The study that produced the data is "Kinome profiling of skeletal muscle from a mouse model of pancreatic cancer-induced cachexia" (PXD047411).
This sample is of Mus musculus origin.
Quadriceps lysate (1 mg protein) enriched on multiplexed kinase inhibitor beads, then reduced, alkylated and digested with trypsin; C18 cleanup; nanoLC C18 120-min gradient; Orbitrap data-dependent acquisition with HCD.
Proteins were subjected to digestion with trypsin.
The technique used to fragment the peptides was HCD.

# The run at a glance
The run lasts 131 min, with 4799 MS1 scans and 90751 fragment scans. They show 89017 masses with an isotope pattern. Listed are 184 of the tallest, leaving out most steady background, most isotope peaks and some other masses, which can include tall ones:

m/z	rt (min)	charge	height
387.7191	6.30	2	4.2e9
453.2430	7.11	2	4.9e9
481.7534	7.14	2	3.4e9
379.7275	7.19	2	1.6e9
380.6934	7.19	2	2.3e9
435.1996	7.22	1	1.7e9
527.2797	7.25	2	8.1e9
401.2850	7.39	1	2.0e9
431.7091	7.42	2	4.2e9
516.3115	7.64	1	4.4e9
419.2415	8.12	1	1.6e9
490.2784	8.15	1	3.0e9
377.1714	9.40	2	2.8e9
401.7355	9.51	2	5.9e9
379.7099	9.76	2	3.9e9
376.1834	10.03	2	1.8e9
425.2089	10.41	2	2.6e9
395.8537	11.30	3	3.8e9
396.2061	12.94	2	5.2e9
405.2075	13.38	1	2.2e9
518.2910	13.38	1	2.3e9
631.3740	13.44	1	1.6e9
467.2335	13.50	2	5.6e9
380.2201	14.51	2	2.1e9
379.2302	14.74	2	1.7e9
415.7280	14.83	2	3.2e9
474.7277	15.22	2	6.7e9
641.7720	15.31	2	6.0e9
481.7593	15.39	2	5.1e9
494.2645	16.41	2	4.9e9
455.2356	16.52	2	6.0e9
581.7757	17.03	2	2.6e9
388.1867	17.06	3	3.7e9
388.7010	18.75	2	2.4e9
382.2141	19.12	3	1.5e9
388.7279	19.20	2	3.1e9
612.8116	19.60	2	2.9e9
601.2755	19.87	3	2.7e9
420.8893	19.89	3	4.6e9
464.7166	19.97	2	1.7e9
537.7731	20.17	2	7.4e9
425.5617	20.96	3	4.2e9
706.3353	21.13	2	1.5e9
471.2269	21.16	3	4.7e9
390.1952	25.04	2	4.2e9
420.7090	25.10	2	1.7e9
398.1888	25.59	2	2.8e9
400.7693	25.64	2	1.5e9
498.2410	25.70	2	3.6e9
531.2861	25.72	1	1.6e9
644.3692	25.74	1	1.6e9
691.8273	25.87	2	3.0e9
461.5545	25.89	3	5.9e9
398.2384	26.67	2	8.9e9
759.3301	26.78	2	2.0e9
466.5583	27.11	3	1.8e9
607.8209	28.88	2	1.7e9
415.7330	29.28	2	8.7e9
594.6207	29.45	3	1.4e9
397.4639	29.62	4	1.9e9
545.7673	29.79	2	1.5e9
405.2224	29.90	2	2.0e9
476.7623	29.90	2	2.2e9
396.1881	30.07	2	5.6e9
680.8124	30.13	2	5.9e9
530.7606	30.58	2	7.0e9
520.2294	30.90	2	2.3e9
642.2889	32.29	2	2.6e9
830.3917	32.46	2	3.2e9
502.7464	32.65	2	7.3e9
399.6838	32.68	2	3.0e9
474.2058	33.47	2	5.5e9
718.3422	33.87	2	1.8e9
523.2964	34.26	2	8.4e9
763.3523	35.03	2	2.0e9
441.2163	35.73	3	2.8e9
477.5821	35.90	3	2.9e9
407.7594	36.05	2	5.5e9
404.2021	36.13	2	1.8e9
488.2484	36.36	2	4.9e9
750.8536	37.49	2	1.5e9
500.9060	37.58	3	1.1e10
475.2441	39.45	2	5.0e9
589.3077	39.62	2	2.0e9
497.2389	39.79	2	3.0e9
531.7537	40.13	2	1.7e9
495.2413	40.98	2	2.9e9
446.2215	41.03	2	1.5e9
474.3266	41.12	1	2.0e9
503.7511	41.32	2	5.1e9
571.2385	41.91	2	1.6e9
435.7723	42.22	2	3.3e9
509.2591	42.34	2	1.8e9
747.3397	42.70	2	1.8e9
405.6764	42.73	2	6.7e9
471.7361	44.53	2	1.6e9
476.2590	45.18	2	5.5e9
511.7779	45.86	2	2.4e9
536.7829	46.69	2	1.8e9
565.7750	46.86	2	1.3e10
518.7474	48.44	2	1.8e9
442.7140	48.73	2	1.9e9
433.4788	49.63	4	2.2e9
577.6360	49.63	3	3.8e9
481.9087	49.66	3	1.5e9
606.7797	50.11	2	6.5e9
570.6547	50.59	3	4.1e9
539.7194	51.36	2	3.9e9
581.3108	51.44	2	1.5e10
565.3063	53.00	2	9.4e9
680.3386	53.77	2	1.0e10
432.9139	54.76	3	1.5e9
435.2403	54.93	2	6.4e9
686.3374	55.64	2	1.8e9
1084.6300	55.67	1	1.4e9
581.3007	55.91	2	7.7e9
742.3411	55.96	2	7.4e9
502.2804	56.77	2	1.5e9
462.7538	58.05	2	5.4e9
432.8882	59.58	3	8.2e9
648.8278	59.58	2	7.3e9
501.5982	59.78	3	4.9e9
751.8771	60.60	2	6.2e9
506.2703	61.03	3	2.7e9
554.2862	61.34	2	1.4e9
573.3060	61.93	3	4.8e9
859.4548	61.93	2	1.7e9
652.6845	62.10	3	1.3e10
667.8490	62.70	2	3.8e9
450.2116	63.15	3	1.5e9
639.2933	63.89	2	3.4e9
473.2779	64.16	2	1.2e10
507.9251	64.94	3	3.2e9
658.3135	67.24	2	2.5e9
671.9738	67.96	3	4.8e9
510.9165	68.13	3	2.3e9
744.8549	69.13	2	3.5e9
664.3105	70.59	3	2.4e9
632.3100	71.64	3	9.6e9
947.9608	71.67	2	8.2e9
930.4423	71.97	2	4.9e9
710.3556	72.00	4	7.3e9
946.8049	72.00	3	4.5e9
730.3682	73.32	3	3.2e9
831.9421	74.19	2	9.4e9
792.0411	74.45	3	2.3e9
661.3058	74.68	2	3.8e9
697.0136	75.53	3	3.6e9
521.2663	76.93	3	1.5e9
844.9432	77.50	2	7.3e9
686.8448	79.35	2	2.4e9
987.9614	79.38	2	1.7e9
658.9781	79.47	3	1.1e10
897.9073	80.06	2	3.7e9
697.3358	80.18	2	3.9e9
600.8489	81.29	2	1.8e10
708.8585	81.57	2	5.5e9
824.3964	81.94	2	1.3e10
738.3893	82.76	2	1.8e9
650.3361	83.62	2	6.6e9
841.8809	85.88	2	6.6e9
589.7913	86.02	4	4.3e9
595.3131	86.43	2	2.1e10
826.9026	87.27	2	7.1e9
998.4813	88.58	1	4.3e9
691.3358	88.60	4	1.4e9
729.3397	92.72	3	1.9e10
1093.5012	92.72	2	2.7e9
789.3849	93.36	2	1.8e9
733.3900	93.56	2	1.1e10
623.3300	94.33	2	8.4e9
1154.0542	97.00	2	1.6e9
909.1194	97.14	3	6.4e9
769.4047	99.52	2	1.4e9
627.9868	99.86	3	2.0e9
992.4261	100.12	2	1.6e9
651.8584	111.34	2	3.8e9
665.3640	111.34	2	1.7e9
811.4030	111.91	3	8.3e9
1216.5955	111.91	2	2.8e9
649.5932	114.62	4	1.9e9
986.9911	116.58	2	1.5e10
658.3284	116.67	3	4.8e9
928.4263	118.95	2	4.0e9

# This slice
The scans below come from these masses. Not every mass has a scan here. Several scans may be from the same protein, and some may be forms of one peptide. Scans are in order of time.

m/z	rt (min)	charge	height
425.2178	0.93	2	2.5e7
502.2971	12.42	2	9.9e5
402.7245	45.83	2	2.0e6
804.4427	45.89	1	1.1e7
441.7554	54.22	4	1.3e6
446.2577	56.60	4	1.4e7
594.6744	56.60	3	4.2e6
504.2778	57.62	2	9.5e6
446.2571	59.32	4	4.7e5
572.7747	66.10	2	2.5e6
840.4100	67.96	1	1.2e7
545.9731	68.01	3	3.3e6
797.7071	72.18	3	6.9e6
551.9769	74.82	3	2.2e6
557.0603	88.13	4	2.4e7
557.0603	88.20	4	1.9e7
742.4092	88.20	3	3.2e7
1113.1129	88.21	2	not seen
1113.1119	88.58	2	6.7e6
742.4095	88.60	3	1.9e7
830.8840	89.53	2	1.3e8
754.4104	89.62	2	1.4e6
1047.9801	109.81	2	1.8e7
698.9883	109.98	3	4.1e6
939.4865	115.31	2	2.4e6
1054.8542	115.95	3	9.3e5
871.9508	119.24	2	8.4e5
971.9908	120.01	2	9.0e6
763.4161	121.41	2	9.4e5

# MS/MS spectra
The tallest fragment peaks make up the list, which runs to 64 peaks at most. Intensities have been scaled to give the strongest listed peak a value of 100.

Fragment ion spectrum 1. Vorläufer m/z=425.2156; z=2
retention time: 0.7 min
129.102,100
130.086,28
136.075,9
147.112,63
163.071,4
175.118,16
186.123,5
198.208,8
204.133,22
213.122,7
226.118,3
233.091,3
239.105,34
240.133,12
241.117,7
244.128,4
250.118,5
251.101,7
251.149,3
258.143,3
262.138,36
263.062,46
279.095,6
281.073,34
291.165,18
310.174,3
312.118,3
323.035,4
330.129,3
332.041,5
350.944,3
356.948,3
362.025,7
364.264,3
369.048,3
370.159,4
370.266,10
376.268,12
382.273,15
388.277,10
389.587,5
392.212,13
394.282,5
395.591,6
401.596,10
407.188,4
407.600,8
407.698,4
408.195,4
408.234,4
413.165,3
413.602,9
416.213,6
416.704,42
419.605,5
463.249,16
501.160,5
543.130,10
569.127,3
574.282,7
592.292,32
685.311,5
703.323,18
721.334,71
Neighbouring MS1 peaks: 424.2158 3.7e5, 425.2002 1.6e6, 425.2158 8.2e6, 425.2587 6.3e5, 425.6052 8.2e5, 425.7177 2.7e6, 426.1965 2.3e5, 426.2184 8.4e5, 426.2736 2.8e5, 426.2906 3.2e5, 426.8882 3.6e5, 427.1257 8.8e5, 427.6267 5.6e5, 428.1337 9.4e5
Identified fragments: 129.10 = y_1-18, 130.09 = y_1-17, 147.11 = y_1, 186.12 = y_2-18, 204.13 = y_2, 240.13 = b_2-18, 241.12 = b_2-17, 258.14 = b_2, 291.17 = y_3, 312.12 = int EEA-18, 330.13 = int EEA, 370.16 = b_3-17, 392.21 = y_4, 416.21 = parent-18^2, 416.70 = parent-17^2, 463.25 = y_5, 574.28 = y_6-18, 592.29 = y_6, 685.31 = b_7-18, 703.32 = b_7, 721.33 = y_7
Best hit: KEEATSGK
Confidence: 99%

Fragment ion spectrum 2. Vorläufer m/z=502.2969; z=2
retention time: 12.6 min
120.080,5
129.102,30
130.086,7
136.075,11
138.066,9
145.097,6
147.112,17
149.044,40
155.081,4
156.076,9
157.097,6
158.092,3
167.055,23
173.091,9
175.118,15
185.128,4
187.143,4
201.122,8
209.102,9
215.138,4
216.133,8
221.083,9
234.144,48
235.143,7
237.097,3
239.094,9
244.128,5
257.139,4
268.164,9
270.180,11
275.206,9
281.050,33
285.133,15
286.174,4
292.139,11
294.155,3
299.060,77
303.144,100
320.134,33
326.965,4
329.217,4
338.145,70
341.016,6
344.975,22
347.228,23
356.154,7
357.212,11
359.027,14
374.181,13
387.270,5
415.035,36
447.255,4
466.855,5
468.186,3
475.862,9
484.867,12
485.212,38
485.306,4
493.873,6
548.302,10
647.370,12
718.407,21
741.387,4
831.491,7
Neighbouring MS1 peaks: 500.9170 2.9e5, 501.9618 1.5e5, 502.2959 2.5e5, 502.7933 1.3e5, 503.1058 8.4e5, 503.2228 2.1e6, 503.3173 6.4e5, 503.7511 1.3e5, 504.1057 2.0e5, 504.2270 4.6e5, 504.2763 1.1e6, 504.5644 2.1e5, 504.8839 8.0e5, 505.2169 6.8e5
Identified fragments: 129.10 = y_1-18, 130.09 = y_1-17, 145.10 = a_2, 147.11 = y_1, 155.08 = b_2-18, 173.09 = b_2, 268.16 = b_3-18, 275.21 = y_2, 286.17 = b_3, 329.22 = a_4, 357.21 = b_4, 447.26 = y_4, 548.30 = y_5, 647.37 = y_6, 718.41 = y_7, 831.49 = y_8
Best hit: ATIAVTGDKK
Confidence: 90%

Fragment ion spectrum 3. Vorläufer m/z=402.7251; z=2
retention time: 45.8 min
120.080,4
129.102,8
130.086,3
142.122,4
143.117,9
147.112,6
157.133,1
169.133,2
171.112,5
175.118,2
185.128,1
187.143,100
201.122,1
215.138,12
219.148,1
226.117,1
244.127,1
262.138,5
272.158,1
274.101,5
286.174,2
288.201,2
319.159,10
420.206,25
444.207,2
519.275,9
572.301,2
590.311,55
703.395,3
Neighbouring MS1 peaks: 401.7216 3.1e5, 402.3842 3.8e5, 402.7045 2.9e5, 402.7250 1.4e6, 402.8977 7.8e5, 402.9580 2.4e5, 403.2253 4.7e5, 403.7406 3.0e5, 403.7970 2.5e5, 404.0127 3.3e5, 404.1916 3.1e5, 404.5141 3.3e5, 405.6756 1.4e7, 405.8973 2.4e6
Identified fragments: 129.10 = y_1-18, 130.09 = y_1-17, 143.12 = int AV-28, 147.11 = y_1, 157.13 = int IA-28, 171.11 = int AV, 185.13 = int IA, 187.14 = a_2, 201.12 = int VT, 215.14 = b_2, 244.13 = y_2-18, 262.14 = y_2, 272.16 = int AVT, 274.10 = int TGD, 286.17 = b_3, 319.16 = y_3, 420.21 = y_4, 519.28 = y_5, 572.30 = y_6-18, 590.31 = y_6, 703.40 = y_7
Best hit: TIAVTGDK
Confidence: 99%

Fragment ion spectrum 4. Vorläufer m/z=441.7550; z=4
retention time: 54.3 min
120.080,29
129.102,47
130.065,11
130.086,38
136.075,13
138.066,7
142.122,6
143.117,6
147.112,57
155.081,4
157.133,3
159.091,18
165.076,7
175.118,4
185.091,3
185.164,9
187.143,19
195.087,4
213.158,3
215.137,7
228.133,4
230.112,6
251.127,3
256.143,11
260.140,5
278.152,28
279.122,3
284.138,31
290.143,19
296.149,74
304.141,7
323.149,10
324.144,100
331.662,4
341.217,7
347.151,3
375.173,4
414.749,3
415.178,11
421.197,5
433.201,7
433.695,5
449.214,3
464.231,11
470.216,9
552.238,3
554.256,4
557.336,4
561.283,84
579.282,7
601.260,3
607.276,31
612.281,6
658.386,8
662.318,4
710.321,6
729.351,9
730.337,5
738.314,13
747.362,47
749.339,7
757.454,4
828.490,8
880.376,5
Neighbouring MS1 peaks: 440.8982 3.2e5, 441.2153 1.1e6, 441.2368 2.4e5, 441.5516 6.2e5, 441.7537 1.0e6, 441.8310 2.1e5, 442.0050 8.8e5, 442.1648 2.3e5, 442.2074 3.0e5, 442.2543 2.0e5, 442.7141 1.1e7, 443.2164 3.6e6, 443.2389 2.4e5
Identified fragments: 120.08 = immonium F, 129.10 = y_1-18, 130.09 = y_1-17, 136.08 = immonium Y, 147.11 = y_1, 185.16 = a_2, 213.16 = b_2, 341.22 = b_3, 414.75 = y_8^2, 557.34 = y_5, 658.39 = y_6, 757.45 = y_7, 828.49 = y_8
Best hit: VIQYFATIAVTGD(-18.01)KKK
Confidence: 30%
Runners-up: VIQYFATIAVT(-18.01)GDKKK, 5%

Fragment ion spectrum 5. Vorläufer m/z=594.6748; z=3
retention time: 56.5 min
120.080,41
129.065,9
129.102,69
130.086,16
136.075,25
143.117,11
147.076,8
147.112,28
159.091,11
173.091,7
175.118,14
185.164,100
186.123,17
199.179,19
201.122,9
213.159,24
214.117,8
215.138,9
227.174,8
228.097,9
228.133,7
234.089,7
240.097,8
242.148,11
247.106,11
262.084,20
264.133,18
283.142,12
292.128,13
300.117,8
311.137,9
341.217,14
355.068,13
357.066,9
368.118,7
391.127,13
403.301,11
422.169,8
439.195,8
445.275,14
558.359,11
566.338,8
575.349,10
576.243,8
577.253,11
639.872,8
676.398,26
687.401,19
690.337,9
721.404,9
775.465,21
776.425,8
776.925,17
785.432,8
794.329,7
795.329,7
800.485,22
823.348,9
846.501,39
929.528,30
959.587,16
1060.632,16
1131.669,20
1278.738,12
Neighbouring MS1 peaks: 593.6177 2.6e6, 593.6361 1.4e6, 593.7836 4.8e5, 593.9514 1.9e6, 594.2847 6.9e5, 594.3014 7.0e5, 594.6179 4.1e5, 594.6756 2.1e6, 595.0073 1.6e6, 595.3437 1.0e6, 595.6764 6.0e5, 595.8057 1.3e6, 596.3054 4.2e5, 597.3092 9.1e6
Identified fragments: 120.08 = immonium F, 129.10 = y_1-18, 130.09 = y_1-17, 136.08 = immonium Y, 147.11 = y_1, 173.09 = int AT, 185.16 = a_2, 201.12 = int VT, 213.16 = b_2, 215.14 = int TI, 242.15 = int IQ, 264.13 = int QY-28, 283.14 = int YF-28, 292.13 = int QY, 311.14 = int YF, 341.22 = b_3, 403.30 = y_3, 439.20 = int QYF, 566.34 = y_11^2, 575.35 = y_5, 639.87 = y_12^2, 676.40 = y_6, 721.40 = y_13^2, 775.47 = y_7, 776.43 = y_14-18^2, 776.93 = y_14-17^2, 785.43 = y_14^2, 846.50 = y_8, 959.59 = y_9, 1060.63 = y_10, 1131.67 = y_11, 1278.74 = y_12
Best hit: VIQYFATIAVTGDKKK
Confidence: 99%

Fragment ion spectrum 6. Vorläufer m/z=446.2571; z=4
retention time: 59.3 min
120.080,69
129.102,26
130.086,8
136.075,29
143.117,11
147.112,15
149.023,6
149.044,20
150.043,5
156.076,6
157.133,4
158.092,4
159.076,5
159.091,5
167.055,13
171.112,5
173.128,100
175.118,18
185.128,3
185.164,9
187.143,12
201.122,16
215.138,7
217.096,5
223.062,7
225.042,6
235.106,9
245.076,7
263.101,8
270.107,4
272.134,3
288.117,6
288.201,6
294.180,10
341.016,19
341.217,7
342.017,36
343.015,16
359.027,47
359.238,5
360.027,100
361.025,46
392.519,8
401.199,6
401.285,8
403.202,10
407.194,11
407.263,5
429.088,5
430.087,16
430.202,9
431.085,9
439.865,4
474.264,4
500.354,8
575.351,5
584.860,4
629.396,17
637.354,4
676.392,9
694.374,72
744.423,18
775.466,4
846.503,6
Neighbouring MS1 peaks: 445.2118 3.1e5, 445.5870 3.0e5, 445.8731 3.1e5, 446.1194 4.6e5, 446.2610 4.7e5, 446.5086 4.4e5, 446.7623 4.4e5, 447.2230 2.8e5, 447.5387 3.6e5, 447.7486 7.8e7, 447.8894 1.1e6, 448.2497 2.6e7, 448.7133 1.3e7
The same neutral mass as scan 5, at another charge, but 3 min later. Recurring here: that scan's b_3, y_1, y_5, y_6, y_7 and y_8.
Identified fragments: 120.08 = immonium F, 129.10 = y_1-18, 130.09 = y_1-17, 136.08 = immonium Y, 147.11 = y_1, 185.16 = a_2, 341.22 = b_3, 575.35 = y_5, 676.39 = y_6, 775.47 = y_7, 846.50 = y_8
Best hit: VIQYFATIAVTGDKKK
Confidence: 90%

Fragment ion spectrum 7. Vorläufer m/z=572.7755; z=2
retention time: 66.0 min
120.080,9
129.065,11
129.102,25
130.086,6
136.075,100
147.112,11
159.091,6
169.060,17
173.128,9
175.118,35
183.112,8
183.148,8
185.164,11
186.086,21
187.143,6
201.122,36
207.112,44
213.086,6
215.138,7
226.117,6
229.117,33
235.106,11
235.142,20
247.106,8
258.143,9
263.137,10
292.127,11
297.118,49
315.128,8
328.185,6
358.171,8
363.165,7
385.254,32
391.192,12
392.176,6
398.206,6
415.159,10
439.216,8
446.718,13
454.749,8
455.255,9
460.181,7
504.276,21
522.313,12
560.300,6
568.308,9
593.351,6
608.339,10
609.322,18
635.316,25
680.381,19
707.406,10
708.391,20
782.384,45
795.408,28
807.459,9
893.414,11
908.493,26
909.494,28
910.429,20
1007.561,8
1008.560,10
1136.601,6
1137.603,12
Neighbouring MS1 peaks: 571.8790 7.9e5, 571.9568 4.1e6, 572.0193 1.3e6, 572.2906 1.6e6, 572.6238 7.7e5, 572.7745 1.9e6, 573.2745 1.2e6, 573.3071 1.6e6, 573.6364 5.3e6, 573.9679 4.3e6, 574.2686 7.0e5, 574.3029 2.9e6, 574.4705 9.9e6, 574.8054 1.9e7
Identified fragments: 120.08 = immonium F, 136.08 = immonium Y, 175.12 = y_1, 207.11 = a_2, 235.11 = b_2, 363.17 = b_3, 391.19 = y_3, 446.72 = y_7-18^2, 504.28 = y_4, 635.32 = y_5, 782.38 = y_6, 893.41 = y_7-17
Best hit: AYQFMLTDR
Confidence: 99%

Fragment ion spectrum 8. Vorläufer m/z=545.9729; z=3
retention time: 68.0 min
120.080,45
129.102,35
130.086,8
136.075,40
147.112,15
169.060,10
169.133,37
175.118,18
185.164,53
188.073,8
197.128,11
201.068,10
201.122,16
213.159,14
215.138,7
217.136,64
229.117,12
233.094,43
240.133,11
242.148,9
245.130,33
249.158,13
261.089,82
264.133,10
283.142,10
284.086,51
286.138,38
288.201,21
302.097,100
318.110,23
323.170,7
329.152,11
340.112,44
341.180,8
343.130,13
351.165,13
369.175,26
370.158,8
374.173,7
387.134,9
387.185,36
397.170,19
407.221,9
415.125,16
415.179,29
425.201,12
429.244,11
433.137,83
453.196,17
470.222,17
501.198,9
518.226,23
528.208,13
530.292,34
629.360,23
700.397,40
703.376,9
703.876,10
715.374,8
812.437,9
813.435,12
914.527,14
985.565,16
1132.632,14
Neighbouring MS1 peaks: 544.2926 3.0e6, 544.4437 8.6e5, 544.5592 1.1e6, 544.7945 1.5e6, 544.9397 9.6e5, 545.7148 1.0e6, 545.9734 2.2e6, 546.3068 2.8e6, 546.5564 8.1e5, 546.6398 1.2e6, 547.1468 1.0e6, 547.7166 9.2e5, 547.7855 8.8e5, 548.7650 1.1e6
Relative to scan 6, the neutral mass is about 146.10 Da lighter. The peaks in common include that scan's y_1. Moved by the same mass: scan 6's y_5 to 429.24 (y_4 here), y_6 to 530.29 (y_5 here), y_7 to 629.36 (y_6 here), y_8 to 700.40 (y_7 here).
Identified fragments: 120.08 = immonium F, 129.10 = y_1-18, 130.09 = y_1-17, 136.08 = immonium Y, 147.11 = y_1, 185.16 = a_2, 213.16 = b_2, 429.24 = y_4, 530.29 = y_5, 629.36 = y_6, 700.40 = y_7, 703.38 = y_13-18^2, 703.88 = y_13-18^2 isotope, 914.53 = y_9, 985.57 = y_10, 1132.63 = y_11
Best hit: VIQYFATIAVTGD(-18.01)KK
Confidence: 80%
Runners-up: VIQYFATIAVT(-18.01)GDKK, 10%

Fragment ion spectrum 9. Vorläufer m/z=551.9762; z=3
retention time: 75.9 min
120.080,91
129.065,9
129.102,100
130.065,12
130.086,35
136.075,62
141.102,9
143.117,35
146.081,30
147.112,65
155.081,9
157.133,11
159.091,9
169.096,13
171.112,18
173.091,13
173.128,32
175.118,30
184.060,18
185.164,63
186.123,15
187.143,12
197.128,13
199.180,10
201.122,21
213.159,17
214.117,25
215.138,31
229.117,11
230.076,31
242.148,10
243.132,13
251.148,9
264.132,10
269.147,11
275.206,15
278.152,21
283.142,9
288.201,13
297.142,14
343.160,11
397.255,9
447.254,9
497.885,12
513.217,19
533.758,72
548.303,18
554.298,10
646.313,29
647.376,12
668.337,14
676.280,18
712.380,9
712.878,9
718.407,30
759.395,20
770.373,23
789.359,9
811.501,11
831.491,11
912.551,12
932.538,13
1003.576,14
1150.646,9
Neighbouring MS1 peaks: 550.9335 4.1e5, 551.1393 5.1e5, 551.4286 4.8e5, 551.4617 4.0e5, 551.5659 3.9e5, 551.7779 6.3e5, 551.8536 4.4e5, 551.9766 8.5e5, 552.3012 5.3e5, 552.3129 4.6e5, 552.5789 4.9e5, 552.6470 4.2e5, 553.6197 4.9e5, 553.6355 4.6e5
Compared with scan 6, this peptide measures about 128.09 Da lighter. The peaks in common include scan 6's y_1. Moved by the same mass: scan 6's y_5 to 447.25 (y_4 here), y_6 to 548.30 (y_5 here), y_7 to 647.38 (y_6 here), y_8 to 718.41 (y_7 here).
Identified fragments: 120.08 = immonium F, 129.10 = y_1-18, 130.09 = y_1-17, 136.08 = immonium Y, 147.11 = y_1, 185.16 = a_2, 213.16 = b_2, 275.21 = y_2, 447.25 = y_4, 548.30 = y_5, 647.38 = y_6, 712.38 = y_13-18^2, 712.88 = y_13-17^2, 718.41 = y_7, 831.49 = y_8, 932.54 = y_9, 1003.58 = y_10, 1150.65 = y_11
Best hit: VIQYFATIAVTGDKK
Confidence: 99%

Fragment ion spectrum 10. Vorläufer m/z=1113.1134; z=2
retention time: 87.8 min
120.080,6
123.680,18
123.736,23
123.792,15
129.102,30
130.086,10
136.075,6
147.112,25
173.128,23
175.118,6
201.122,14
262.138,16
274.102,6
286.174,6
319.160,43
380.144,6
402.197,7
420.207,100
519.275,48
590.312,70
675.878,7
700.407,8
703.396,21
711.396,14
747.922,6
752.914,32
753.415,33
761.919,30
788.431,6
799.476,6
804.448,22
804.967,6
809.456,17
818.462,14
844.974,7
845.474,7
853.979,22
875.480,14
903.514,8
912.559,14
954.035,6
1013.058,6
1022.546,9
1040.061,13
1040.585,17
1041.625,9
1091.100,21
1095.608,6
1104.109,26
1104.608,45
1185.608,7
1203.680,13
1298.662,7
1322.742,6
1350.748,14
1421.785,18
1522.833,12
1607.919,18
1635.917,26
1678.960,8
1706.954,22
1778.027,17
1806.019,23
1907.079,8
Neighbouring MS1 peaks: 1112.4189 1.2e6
Against scan 3, this peptide measures about 1420.78 Da heavier. Shared peaks include that scan's y_1, y_2, y_3, y_4, y_5, y_6 and y_7. Moved by the same mass: scan 3's b_2 to 1635.92 (b_14 here), b_3 to 1706.95 (b_15 here).
Identified fragments: 120.08 = immonium F, 129.10 = y_1-18, 130.09 = y_1-17, 136.08 = immonium Y, 147.11 = y_1, 173.13 = a_2, 201.12 = b_2, 262.14 = y_2, 274.10 = int TGD, 286.17 = int ATI, 319.16 = y_3, 402.20 = y_4-18, 420.21 = y_4, 519.28 = y_5, 590.31 = y_6, 675.88 = b_11^2, 700.41 = b_6, 703.40 = y_7, 711.40 = b_12^2, 752.91 = b_13-18^2, 753.42 = b_13-18^2 isotope, 761.92 = b_13^2, 799.48 = b_7, 804.45 = y_8, 809.46 = b_14-18^2, 818.46 = b_14^2, 844.97 = b_15-18^2, 845.47 = b_15-17^2, 853.98 = b_15^2, 875.48 = y_9, 903.51 = b_16^2, 912.56 = b_8, 954.04 = b_17^2, 1013.06 = y_18^2, 1022.55 = y_10, 1040.06 = b_19^2, 1104.11 = parent-18^2, 1104.61 = parent-17^2, 1185.61 = y_11, 1203.68 = b_10, 1350.75 = b_11, 1421.79 = b_12, 1522.83 = b_13, 1607.92 = a_14, 1635.92 = b_14, 1678.96 = a_15, 1706.95 = b_15, 1778.03 = a_16, 1806.02 = b_16, 1907.08 = b_17
Best hit: TVNTKRVIQYFATIAVTGDK
Confidence: 99%

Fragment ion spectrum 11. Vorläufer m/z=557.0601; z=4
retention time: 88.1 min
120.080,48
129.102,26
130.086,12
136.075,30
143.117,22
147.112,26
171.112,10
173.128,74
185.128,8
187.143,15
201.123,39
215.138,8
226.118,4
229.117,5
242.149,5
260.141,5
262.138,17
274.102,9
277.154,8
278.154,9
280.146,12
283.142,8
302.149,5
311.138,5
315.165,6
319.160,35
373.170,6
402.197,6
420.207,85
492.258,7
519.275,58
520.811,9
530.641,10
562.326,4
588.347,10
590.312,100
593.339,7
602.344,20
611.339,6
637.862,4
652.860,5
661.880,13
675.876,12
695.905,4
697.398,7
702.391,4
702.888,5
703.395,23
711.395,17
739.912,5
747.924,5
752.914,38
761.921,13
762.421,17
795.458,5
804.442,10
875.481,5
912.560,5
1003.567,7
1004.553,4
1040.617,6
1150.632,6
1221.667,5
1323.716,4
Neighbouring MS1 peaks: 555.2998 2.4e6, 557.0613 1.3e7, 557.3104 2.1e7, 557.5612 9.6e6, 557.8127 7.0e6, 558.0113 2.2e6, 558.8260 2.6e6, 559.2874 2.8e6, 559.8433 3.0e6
Same neutral mass as scan 10, in a different charge state and at about the same time. The peaks in common include scan 10's y_2, y_3, y_4, y_5, y_6, y_7, y_8 and y_9.
Identified fragments: 120.08 = immonium F, 129.10 = y_1-18, 130.09 = y_1-17, 136.08 = immonium Y, 143.12 = int AV-28, 147.11 = y_1, 171.11 = int AV, 173.13 = a_2, 185.13 = int IA, 187.14 = int TI-28, 201.12 = b_2, 215.14 = int TI, 242.15 = int IQ, 260.14 = y_5^2, 262.14 = y_2, 274.10 = int TGD, 283.14 = int YF-28, 311.14 = int YF, 315.17 = b_3, 319.16 = y_3, 373.17 = int VTGD, 402.20 = y_4-18, 420.21 = y_4, 519.28 = y_5, 520.81 = b_9^2, 590.31 = y_6, 593.34 = b_10-18^2, 602.34 = b_10^2, 675.88 = b_11^2, 702.39 = b_12-18^2, 702.89 = b_12-17^2, 703.40 = y_7, 711.40 = b_12^2, 752.91 = b_13-18^2, 761.92 = b_13^2, 762.42 = b_13^2 isotope, 804.44 = y_8, 875.48 = y_9, 912.56 = b_8, 1040.62 = b_9
Best hit: TVNTKRVIQYFATIAVTGDK
Confidence: 99%

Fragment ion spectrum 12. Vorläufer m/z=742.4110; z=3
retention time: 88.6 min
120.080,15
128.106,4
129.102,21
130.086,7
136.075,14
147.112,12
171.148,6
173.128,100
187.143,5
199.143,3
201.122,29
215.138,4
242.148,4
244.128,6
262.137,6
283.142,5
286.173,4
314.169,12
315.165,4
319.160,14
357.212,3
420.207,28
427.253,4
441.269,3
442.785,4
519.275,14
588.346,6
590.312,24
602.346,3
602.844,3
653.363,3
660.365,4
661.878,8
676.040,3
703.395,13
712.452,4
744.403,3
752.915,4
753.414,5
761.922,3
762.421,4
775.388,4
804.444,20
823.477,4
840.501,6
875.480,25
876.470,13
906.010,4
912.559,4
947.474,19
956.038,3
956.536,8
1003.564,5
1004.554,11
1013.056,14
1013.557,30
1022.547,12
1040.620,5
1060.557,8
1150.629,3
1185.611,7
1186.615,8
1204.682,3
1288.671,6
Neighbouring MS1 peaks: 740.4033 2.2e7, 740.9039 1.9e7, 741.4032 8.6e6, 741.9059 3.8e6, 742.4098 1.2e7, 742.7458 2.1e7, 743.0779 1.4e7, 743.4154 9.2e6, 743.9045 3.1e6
The same neutral mass as scan 11, in a different charge state and at about the same time. Shared peaks include scan 11's y_2, y_3, y_4, y_5, y_6, y_7, y_8 and y_9.
Identified fragments: 120.08 = immonium F, 129.10 = y_1-18, 130.09 = y_1-17, 136.08 = immonium Y, 147.11 = y_1, 173.13 = a_2, 187.14 = int TI-28, 201.12 = b_2, 215.14 = int TI, 242.15 = int IQ, 244.13 = y_2-18, 262.14 = y_2, 286.17 = int ATI, 315.17 = b_3, 319.16 = y_3, 357.21 = int ATIA, 420.21 = y_4, 519.28 = y_5, 590.31 = y_6, 602.35 = b_10^2, 602.84 = b_10^2 isotope, 703.40 = y_7, 752.92 = b_13-18^2, 753.41 = b_13-18^2 isotope, 761.92 = b_13^2, 762.42 = b_13^2 isotope, 804.44 = y_8, 875.48 = y_9, 912.56 = b_8, 956.04 = y_17^2, 1013.06 = y_18^2, 1013.56 = y_18^2 isotope, 1022.55 = y_10, 1040.62 = b_9, 1185.61 = y_11, 1186.62 = y_11 isotope
Best hit: TVNTKRVIQYFATIAVTGDK
Confidence: 99%

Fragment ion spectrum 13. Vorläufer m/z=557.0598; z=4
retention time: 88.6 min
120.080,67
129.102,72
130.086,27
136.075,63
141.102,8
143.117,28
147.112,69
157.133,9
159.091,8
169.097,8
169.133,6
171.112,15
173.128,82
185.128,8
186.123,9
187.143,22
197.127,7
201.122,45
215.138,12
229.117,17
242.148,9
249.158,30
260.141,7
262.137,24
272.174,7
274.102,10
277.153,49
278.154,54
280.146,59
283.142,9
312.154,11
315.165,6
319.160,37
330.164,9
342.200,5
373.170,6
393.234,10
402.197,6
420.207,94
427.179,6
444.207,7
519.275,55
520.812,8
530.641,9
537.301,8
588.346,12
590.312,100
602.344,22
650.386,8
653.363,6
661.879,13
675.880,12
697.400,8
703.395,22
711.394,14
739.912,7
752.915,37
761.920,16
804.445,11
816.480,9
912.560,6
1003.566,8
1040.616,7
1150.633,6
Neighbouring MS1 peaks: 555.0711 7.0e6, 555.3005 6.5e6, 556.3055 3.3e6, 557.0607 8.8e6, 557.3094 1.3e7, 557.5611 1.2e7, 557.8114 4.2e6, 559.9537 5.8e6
The same neutral mass as scan 12, in a different charge state and at about the same time. Shared peaks include scan 12's y_1, y_2, y_3, y_4, y_5, y_6, y_7 and y_8.
Identified fragments: 120.08 = immonium F, 129.10 = y_1-18, 130.09 = y_1-17, 136.08 = immonium Y, 143.12 = int AV-28, 147.11 = y_1, 157.13 = int IA-28, 171.11 = int AV, 173.13 = a_2, 185.13 = int IA, 187.14 = int TI-28, 197.13 = int TI-18, 201.12 = b_2, 215.14 = int TI, 242.15 = int IQ, 260.14 = y_5^2, 262.14 = y_2, 274.10 = int TGD, 315.17 = b_3, 319.16 = y_3, 373.17 = int VTGD, 402.20 = y_4-18, 420.21 = y_4, 519.28 = y_5, 520.81 = b_9^2, 590.31 = y_6, 602.34 = b_10^2, 675.88 = b_11^2, 703.40 = y_7, 711.39 = b_12^2, 752.92 = b_13-18^2, 761.92 = b_13^2, 804.45 = y_8, 912.56 = b_8, 1040.62 = b_9
Best hit: TVNTKRVIQYFATIAVTGDK
Confidence: 99%

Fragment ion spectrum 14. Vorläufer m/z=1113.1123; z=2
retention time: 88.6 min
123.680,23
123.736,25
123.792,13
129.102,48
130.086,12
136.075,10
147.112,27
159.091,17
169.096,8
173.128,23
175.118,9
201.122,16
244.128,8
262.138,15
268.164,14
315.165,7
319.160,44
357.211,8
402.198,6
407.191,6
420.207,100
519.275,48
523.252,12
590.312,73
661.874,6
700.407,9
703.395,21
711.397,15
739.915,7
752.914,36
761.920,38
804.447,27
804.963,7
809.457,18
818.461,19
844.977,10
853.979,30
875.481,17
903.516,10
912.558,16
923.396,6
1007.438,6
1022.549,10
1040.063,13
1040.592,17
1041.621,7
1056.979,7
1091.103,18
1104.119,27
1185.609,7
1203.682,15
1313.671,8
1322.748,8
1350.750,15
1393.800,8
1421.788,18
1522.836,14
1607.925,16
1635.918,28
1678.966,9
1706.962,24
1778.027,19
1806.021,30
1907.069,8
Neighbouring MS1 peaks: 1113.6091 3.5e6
The same neutral mass as scan 13, at another charge and at about the same time. Shared peaks include scan 13's y_1, y_2, y_3, y_4, y_5, y_6, y_7 and y_8.
Identified fragments: 129.10 = y_1-18, 130.09 = y_1-17, 136.08 = immonium Y, 147.11 = y_1, 173.13 = a_2, 201.12 = b_2, 244.13 = y_2-18, 262.14 = y_2, 315.17 = b_3, 319.16 = y_3, 357.21 = int ATIA, 402.20 = y_4-18, 420.21 = y_4, 519.28 = y_5, 590.31 = y_6, 700.41 = b_6, 703.40 = y_7, 711.40 = b_12^2, 752.91 = b_13-18^2, 761.92 = b_13^2, 804.45 = y_8, 809.46 = b_14-18^2, 818.46 = b_14^2, 844.98 = b_15-18^2, 853.98 = b_15^2, 875.48 = y_9, 903.52 = b_16^2, 912.56 = b_8, 1022.55 = y_10, 1040.06 = b_19^2, 1104.12 = parent-18^2, 1185.61 = y_11, 1203.68 = b_10, 1313.67 = y_12, 1322.75 = a_11, 1350.75 = b_11, 1421.79 = b_12, 1522.84 = b_13, 1607.93 = a_14, 1635.92 = b_14, 1678.97 = a_15, 1706.96 = b_15, 1778.03 = a_16, 1806.02 = b_16, 1907.07 = b_17
Best hit: TVNTKRVIQYFATIAVTGDK
Confidence: 99%

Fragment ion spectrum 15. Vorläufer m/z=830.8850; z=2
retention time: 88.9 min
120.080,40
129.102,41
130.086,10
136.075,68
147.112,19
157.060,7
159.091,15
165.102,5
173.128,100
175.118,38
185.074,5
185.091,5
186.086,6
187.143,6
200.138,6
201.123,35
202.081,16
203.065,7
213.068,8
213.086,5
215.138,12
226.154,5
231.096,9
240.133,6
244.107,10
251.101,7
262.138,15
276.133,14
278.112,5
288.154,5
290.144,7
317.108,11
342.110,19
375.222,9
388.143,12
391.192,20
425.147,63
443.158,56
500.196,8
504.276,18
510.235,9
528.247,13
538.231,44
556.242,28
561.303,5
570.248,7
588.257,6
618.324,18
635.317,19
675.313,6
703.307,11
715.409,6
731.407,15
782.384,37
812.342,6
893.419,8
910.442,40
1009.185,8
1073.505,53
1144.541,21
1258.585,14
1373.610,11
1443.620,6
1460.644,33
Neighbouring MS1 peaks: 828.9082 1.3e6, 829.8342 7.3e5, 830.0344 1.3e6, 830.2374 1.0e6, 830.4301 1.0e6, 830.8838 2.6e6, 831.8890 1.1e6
Against scan 7, this peptide measures about 516.22 Da heavier. Recurring here: that scan's y_1, y_3, y_4, y_5 and y_6.
Identified fragments: 120.08 = immonium F, 136.08 = immonium Y, 173.13 = a_2, 175.12 = y_1, 186.09 = int NA, 187.14 = int LT-28, 201.12 = b_2, 203.07 = int SD, 215.14 = int LT, 276.13 = int QF, 288.15 = b_3, 290.14 = y_2, 317.11 = int SDN, 388.14 = int SDNA, 391.19 = y_3, 500.20 = b_5-17, 504.28 = y_4, 510.24 = int AYQF, 528.25 = y_8-18^2, 570.25 = b_6-18, 588.26 = b_6, 635.32 = y_5, 782.38 = y_6, 893.42 = y_7-17, 910.44 = y_7, 1073.51 = y_8, 1144.54 = y_9, 1258.59 = y_10, 1373.61 = y_11, 1443.62 = y_12-17, 1460.64 = y_12
Best hit: SISDNAYQFMLTDR
Confidence: 99%

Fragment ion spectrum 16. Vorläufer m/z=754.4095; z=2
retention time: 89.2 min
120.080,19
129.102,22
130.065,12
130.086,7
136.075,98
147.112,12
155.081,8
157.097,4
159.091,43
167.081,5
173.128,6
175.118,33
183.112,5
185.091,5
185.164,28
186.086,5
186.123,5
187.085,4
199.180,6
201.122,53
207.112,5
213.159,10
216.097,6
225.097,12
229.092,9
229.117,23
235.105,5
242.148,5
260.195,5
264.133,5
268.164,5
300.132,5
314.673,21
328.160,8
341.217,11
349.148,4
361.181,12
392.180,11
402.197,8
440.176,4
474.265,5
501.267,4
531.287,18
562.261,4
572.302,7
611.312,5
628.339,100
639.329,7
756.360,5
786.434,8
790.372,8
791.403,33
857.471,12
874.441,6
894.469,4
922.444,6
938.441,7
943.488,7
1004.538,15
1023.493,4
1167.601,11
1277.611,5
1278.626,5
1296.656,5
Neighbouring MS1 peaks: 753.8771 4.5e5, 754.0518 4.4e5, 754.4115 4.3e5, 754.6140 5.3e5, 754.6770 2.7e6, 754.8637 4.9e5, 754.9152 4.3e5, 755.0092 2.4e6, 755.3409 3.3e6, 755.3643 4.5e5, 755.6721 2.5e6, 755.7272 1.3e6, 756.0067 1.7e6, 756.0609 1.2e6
Against scan 9, this peptide measures about 146.10 Da lighter. Shared peaks include scan 9's b_2 and y_1. Shifted by that mass: scan 9's y_5 to 402.20 (y_4 here), y_6 to 501.27 (y_5 here), y_7 to 572.30 (y_6 here), y_9 to 786.43 (y_8 here), y_10 to 857.47 (y_9 here).
Identified fragments: 120.08 = immonium F, 129.10 = y_1-18, 130.09 = y_1-17, 136.08 = immonium Y, 147.11 = y_1, 185.16 = a_2, 213.16 = b_2, 341.22 = b_3, 402.20 = y_4, 501.27 = y_5, 572.30 = y_6, 639.33 = y_12-18^2, 786.43 = y_8, 857.47 = y_9, 1004.54 = y_10, 1167.60 = y_11, 1278.63 = y_12-17
Best hit: VIQYFATIAVTGD(-18.01)K
Confidence: 55%
Runners-up: VIQYFATIAVT(-18.01)GDK, 35%

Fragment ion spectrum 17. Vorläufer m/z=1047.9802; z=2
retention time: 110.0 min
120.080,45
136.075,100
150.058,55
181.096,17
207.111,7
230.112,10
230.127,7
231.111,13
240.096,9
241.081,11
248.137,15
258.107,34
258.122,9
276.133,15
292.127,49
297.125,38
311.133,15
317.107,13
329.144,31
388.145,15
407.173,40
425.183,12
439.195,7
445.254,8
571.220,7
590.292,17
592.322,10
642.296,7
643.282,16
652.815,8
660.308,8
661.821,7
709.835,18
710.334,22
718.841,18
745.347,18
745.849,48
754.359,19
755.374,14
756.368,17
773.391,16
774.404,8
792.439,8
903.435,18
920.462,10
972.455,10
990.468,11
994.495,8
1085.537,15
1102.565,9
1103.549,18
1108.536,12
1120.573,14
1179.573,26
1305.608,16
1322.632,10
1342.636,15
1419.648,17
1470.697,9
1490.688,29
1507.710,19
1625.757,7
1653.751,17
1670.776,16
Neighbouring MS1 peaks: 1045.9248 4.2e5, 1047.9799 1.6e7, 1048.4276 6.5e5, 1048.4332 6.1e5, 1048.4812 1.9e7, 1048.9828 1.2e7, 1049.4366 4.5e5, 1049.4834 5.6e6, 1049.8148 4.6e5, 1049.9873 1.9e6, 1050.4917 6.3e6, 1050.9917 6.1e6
Identified fragments: 120.08 = immonium F, 136.08 = immonium Y, 150.06 = y_1, 230.11 = a_2, 240.10 = b_2-18, 241.08 = b_2-17, 248.14 = int QF-28, 258.11 = b_2, 276.13 = int QF, 292.13 = int YQ, 297.13 = y_2, 311.13 = b_3-18, 317.11 = int SDN, 329.14 = b_3, 388.15 = int SDNA, 407.17 = y_3-18, 425.18 = y_3, 439.20 = int YQF, 445.25 = int PPHI, 571.22 = y_4-17, 592.32 = int PPHIF, 642.30 = b_6-18, 643.28 = b_6-17, 652.82 = b_12-18^2, 660.31 = b_6, 661.82 = b_12^2, 709.84 = b_13-18^2, 710.33 = b_13-17^2, 718.84 = b_13^2, 745.35 = b_14-18^2, 745.85 = b_14-17^2, 754.36 = b_14^2, 755.37 = b_7-18, 756.37 = b_7-17, 773.39 = b_7, 903.44 = b_8-17, 920.46 = b_8, 990.47 = b_9-17, 1102.57 = b_10-18, 1103.55 = b_10-17, 1120.57 = b_10, 1305.61 = b_12-17, 1322.63 = b_12, 1419.65 = b_13-17, 1490.69 = b_14-17, 1507.71 = b_14, 1653.75 = b_15-17, 1670.78 = b_15
Best hit: QEAPPHIFSISDNAYQFM
Confidence: 99%

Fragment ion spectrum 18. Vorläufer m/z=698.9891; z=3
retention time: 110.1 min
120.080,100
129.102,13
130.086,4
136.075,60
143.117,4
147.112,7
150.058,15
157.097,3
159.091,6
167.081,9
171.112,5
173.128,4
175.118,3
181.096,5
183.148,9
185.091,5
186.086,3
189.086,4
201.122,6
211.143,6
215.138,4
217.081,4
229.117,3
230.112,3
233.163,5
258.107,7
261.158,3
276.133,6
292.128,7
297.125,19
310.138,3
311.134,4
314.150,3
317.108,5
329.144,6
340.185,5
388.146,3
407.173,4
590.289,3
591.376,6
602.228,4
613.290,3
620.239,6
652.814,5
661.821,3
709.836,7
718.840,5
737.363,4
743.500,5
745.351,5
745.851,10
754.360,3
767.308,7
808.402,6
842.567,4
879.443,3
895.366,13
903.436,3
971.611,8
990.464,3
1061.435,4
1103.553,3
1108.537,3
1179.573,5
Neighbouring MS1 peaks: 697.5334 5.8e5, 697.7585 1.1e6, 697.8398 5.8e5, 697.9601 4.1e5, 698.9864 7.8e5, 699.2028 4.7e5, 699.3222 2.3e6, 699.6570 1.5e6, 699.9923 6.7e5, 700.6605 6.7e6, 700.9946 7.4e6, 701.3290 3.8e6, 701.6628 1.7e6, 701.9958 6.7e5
Same neutral mass as scan 17, in a different charge state and at about the same time. The peaks in common include that scan's b_2, b_3, b_12^2, b_13^2, b_14^2, y_1 and y_2.
Identified fragments: 120.08 = immonium F, 136.08 = immonium Y, 150.06 = y_1, 173.13 = int SI-28, 186.09 = int NA, 201.12 = int SI, 230.11 = a_2, 233.16 = int IF-28, 258.11 = b_2, 261.16 = int IF, 276.13 = int QF, 292.13 = int YQ, 297.13 = y_2, 311.13 = b_3-18, 317.11 = int SDN, 329.14 = b_3, 388.15 = int SDNA, 407.17 = y_3-18, 613.29 = y_16^3, 652.81 = b_12-18^2, 661.82 = b_12^2, 709.84 = b_13-18^2, 718.84 = b_13^2, 745.35 = b_14-18^2, 745.85 = b_14-17^2, 754.36 = b_14^2, 903.44 = b_8-17, 990.46 = b_9-17, 1103.55 = b_10-17
Best hit: QEAPPHIFSISDNAYQFM
Confidence: 90%

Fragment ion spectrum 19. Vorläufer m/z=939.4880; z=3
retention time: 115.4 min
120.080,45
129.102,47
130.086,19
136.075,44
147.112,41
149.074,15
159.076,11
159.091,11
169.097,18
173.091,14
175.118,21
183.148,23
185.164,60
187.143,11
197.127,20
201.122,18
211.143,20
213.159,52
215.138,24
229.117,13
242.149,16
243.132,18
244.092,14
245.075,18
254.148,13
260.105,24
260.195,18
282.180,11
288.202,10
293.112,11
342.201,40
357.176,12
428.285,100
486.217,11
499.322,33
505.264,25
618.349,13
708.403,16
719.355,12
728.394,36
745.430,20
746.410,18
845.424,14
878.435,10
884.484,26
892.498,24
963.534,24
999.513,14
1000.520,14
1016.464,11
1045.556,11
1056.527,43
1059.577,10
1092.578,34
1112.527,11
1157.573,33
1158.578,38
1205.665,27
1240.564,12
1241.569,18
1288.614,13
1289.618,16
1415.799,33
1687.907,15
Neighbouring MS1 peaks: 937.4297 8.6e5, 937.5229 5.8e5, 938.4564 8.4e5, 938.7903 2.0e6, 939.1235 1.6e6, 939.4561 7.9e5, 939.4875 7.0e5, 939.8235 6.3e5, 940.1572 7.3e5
Identified fragments: 120.08 = immonium F, 175.12 = y_1, 260.11 = b_2, 357.18 = int DQI, 486.22 = int LEDQ, 708.40 = y_13^2, 745.43 = y_7, 892.50 = y_8, 963.53 = y_9, 1016.46 = b_9, 1092.58 = y_10, 1112.53 = b_10-17, 1205.67 = y_11, 1415.80 = y_13, 1687.91 = y_16
Best hit: MQGTLEDQIISANPLLEAFGNAKTVR
Confidence: 90%
Probably mixed in: IVEYLQSYDEITAMTGDGVNDAPALK (3+, m/z 938.45): 147.11 = y_1, 213.16 = b_2, 260.20 = y_2, 342.20 = b_3, 428.29 = y_4, 499.32 = y_5, 505.26 = b_4, 618.35 = b_5, 728.39 = y_7, 746.41 = b_6, 884.48 = y_9, 999.51 = y_10, 1056.53 = y_11, 1157.57 = y_12, 1240.56 = b_10, 1288.61 = y_13

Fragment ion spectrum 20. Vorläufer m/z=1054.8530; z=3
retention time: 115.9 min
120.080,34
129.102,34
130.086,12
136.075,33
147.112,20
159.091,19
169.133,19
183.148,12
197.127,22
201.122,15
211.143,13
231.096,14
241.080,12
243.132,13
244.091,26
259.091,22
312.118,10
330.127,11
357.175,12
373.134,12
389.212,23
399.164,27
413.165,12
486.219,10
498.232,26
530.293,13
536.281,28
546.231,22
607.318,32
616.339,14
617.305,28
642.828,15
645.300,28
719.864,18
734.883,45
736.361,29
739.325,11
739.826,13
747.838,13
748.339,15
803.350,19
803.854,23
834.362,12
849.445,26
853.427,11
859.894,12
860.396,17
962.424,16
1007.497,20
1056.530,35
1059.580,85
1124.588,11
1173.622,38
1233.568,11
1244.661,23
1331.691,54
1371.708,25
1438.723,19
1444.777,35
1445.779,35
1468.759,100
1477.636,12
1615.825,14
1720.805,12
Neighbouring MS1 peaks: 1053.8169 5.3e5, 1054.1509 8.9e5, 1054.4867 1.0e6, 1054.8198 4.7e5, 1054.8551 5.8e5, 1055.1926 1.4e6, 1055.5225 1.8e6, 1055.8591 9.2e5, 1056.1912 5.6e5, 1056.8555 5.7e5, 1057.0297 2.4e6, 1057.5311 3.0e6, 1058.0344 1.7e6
Identified fragments: 120.08 = immonium F, 129.10 = y_1-18, 130.09 = y_1-17, 147.11 = y_1, 183.15 = int PL-28, 201.12 = y_2-17, 211.14 = int PL, 231.10 = a_2, 241.08 = b_2-18, 243.13 = int LE, 244.09 = int DQ, 259.09 = b_2, 312.12 = b_3-18, 330.13 = b_3, 357.18 = int DQI, 373.13 = int EDQ, 389.21 = y_4, 413.17 = b_4-18, 486.22 = int LEDQ, 530.29 = y_10^2, 536.28 = y_5, 607.32 = y_6, 736.36 = y_7, 739.33 = b_14^2, 739.83 = b_14^2 isotope, 803.35 = b_15^2, 803.85 = b_15^2 isotope, 834.36 = b_8, 849.45 = y_8, 859.89 = b_16^2, 860.40 = b_16^2 isotope, 962.42 = b_9, 1059.58 = y_10, 1173.62 = y_11, 1233.57 = b_12, 1244.66 = y_12, 1331.69 = y_13, 1444.78 = y_14, 1445.78 = y_14 isotope, 1477.64 = b_14
Best hit: EEATSGKMQGTLEDQIISANPLLEAFGNAK
Confidence: 99%

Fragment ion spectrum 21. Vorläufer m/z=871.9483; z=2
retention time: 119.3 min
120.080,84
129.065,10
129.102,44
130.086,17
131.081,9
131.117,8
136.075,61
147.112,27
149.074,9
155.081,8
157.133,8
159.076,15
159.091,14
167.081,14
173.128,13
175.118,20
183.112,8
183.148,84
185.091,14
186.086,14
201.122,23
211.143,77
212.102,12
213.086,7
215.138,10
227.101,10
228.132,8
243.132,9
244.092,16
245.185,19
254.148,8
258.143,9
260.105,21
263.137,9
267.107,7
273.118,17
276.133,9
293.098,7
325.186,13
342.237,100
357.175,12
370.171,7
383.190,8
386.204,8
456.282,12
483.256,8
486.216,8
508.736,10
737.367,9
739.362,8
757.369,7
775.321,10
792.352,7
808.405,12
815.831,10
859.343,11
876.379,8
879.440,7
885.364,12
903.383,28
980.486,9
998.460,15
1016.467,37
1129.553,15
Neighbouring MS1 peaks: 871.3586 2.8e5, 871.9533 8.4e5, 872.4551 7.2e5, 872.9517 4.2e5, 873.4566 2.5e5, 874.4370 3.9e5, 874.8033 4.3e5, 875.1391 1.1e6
Against scan 19, this peptide measures about 1073.56 Da lighter. The peaks in common include that scan's b_2 and b_9. Moved by the same mass: that scan's y_13 to 342.24 (y_3 here).
Identified fragments: 245.19 = y_2, 260.11 = b_2, 273.12 = int SAN, 325.19 = int NPL, 342.24 = y_3, 357.18 = int DQI, 370.17 = int SANP, 386.20 = int ISAN, 456.28 = y_4, 486.22 = int LEDQ, 775.32 = b_7, 903.38 = b_8, 998.46 = b_9-18, 1016.47 = b_9, 1129.55 = b_10
Best hit: MQGTLEDQIISANPLL
Confidence: 99%

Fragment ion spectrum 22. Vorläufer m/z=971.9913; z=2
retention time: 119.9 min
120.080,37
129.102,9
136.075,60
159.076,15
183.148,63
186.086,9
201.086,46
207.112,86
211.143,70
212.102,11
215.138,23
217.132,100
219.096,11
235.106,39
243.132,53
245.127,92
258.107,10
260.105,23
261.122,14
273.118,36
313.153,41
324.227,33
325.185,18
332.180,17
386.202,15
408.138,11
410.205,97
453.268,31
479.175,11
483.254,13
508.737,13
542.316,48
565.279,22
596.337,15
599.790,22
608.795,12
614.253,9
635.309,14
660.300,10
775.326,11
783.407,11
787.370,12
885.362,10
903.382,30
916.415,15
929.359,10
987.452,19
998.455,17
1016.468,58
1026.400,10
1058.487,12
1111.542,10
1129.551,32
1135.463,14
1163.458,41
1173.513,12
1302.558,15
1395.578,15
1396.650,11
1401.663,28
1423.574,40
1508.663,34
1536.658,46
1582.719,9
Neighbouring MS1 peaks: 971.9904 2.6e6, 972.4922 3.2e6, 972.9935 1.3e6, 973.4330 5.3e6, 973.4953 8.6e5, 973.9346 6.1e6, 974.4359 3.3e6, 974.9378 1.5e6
Against scan 21, this peptide measures about 200.09 Da heavier. The peaks in common include that scan's b_2, b_7, b_8, b_9 and b_10. Shifted by that mass: scan 21's y_3 to 542.32 (y_5 here).
Identified fragments: 201.09 = y_2-18, 219.10 = y_2, 260.11 = b_2, 332.18 = y_3, 542.32 = y_5, 660.30 = b_6, 775.33 = b_7, 903.38 = b_8, 998.46 = b_9-18, 1016.47 = b_9, 1111.54 = b_10-18, 1129.55 = b_10, 1401.66 = b_13
Best hit: MQGTLEDQIISANPLLEA
Confidence: 99%

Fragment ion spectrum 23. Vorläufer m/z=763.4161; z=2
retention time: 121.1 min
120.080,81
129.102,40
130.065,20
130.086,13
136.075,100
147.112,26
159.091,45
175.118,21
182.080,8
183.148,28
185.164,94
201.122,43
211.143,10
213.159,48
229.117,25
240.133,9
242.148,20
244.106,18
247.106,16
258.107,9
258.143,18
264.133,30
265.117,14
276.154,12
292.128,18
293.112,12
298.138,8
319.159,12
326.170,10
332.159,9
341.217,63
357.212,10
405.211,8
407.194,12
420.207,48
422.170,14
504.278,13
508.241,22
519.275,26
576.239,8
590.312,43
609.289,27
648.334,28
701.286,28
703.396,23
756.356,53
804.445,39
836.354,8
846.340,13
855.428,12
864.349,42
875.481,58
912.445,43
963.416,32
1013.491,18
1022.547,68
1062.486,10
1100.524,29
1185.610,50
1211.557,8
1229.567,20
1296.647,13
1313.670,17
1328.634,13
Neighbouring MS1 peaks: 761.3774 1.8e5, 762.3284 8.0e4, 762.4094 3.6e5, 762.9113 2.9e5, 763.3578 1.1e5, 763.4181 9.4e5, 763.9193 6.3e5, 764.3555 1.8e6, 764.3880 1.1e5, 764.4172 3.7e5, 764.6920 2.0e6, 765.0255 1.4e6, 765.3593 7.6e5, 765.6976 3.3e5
Compared with scan 9, this peptide measures about 128.09 Da lighter. The peaks in common include that scan's b_2 and y_1. Shifted by that mass: scan 9's y_4 to 319.16 (y_3 here), y_5 to 420.21 (y_4 here), y_6 to 519.28 (y_5 here), y_7 to 590.31 (y_6 here), y_8 to 703.40 (y_7 here).
Identified fragments: 120.08 = immonium F, 129.10 = y_1-18, 130.09 = y_1-17, 136.08 = immonium Y, 147.11 = y_1, 185.16 = a_2, 201.12 = int VT, 213.16 = b_2, 240.13 = int VTG-18, 242.15 = int IQ, 258.14 = int VTG, 264.13 = int QY-28, 292.13 = int QY, 319.16 = y_3, 341.22 = b_3, 357.21 = int ATIA, 405.21 = int IQY, 420.21 = y_4, 504.28 = b_4, 519.28 = y_5, 590.31 = y_6, 648.33 = y_12-18^2, 703.40 = y_7, 804.45 = y_8, 875.48 = y_9, 1022.55 = y_10, 1185.61 = y_11, 1296.65 = y_12-17, 1313.67 = y_12
Best hit: VIQYFATIAVTGDK
Confidence: 99%
Probably mixed in: WGEAGAEYVVESTGVFTTMEK (3+, m/z 764.35): 244.11 = b_2, 276.15 = y_2, 407.19 = y_3, 508.24 = y_4, 609.29 = y_5, 701.29 = b_7, 756.36 = y_6, 855.43 = y_7, 864.35 = b_8, 912.45 = y_8, 963.42 = b_9, 1013.49 = y_9, 1062.49 = b_10, 1100.52 = y_10, 1229.57 = y_11, 1328.63 = y_12

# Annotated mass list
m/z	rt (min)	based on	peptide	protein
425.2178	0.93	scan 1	KEEATSGK	Myh4 (or a close relative)
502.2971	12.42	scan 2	ATIAVTGDKK	Myh4 (or a close relative)
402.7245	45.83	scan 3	TIAVTGDK	Myh4 (or a close relative)
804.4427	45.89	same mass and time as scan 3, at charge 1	TIAVTGDK	Myh4 (or a close relative)
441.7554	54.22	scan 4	VIQYFATIAVTGD(-18.01)KKK (only a guess)	Myh4 (or a close relative), if the peptide is right
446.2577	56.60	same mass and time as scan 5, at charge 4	VIQYFATIAVTGDKKK	Myh4 (or a close relative)
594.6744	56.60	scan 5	VIQYFATIAVTGDKKK	Myh4 (or a close relative)
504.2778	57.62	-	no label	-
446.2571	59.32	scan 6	VIQYFATIAVTGDKKK	Myh4 (or a close relative)
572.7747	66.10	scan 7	AYQFMLTDR	Myh4 (or a close relative)
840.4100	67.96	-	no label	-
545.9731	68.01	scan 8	VIQYFATIAVTGD(-18.01)KK (site uncertain)	Myh4 (or a close relative)
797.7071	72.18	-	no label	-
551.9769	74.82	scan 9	VIQYFATIAVTGDKK	Myh4 (or a close relative)
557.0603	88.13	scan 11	TVNTKRVIQYFATIAVTGDK	Myh4 (or a close relative)
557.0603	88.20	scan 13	TVNTKRVIQYFATIAVTGDK	Myh4 (or a close relative)
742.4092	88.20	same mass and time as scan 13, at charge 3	TVNTKRVIQYFATIAVTGDK	Myh4 (or a close relative)
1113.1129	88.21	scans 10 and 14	TVNTKRVIQYFATIAVTGDK	Myh4 (or a close relative)
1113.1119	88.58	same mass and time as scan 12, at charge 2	TVNTKRVIQYFATIAVTGDK	Myh4 (or a close relative)
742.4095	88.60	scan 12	TVNTKRVIQYFATIAVTGDK	Myh4 (or a close relative)
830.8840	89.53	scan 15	SISDNAYQFMLTDR	Myh4 (or a close relative)
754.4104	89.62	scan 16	VIQYFATIAVTGD(-18.01)K (site uncertain)	Myh4 (or a close relative)
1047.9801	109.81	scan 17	QEAPPHIFSISDNAYQFM	Myh4 (or a close relative)
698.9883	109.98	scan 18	QEAPPHIFSISDNAYQFM	Myh4 (or a close relative)
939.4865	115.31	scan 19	MQGTLEDQIISANPLLEAFGNAKTVR	Myh4 (or a close relative)
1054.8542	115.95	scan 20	EEATSGKMQGTLEDQIISANPLLEAFGNAK	Myh4 (or a close relative)
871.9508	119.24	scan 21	MQGTLEDQIISANPLL	Myh4 (or a close relative)
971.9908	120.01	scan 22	MQGTLEDQIISANPLLEA	Myh4 (or a close relative)
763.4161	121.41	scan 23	VIQYFATIAVTGDK	Myh4 (or a close relative)

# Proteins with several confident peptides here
- Scans 1, 2, 3, 5, 6, 7, 8, 9, 10, 11, 12, 13, 14, 15, 16, 17, 18, 19, 20, 21, 22 and 23: 14 peptides of Myosin-4 (Myh4, Q5SX39). These scans cover residues 149-170 and 186-240 of its 1939 residues. Each could also come from a close relative. Scan 4 may belong here too.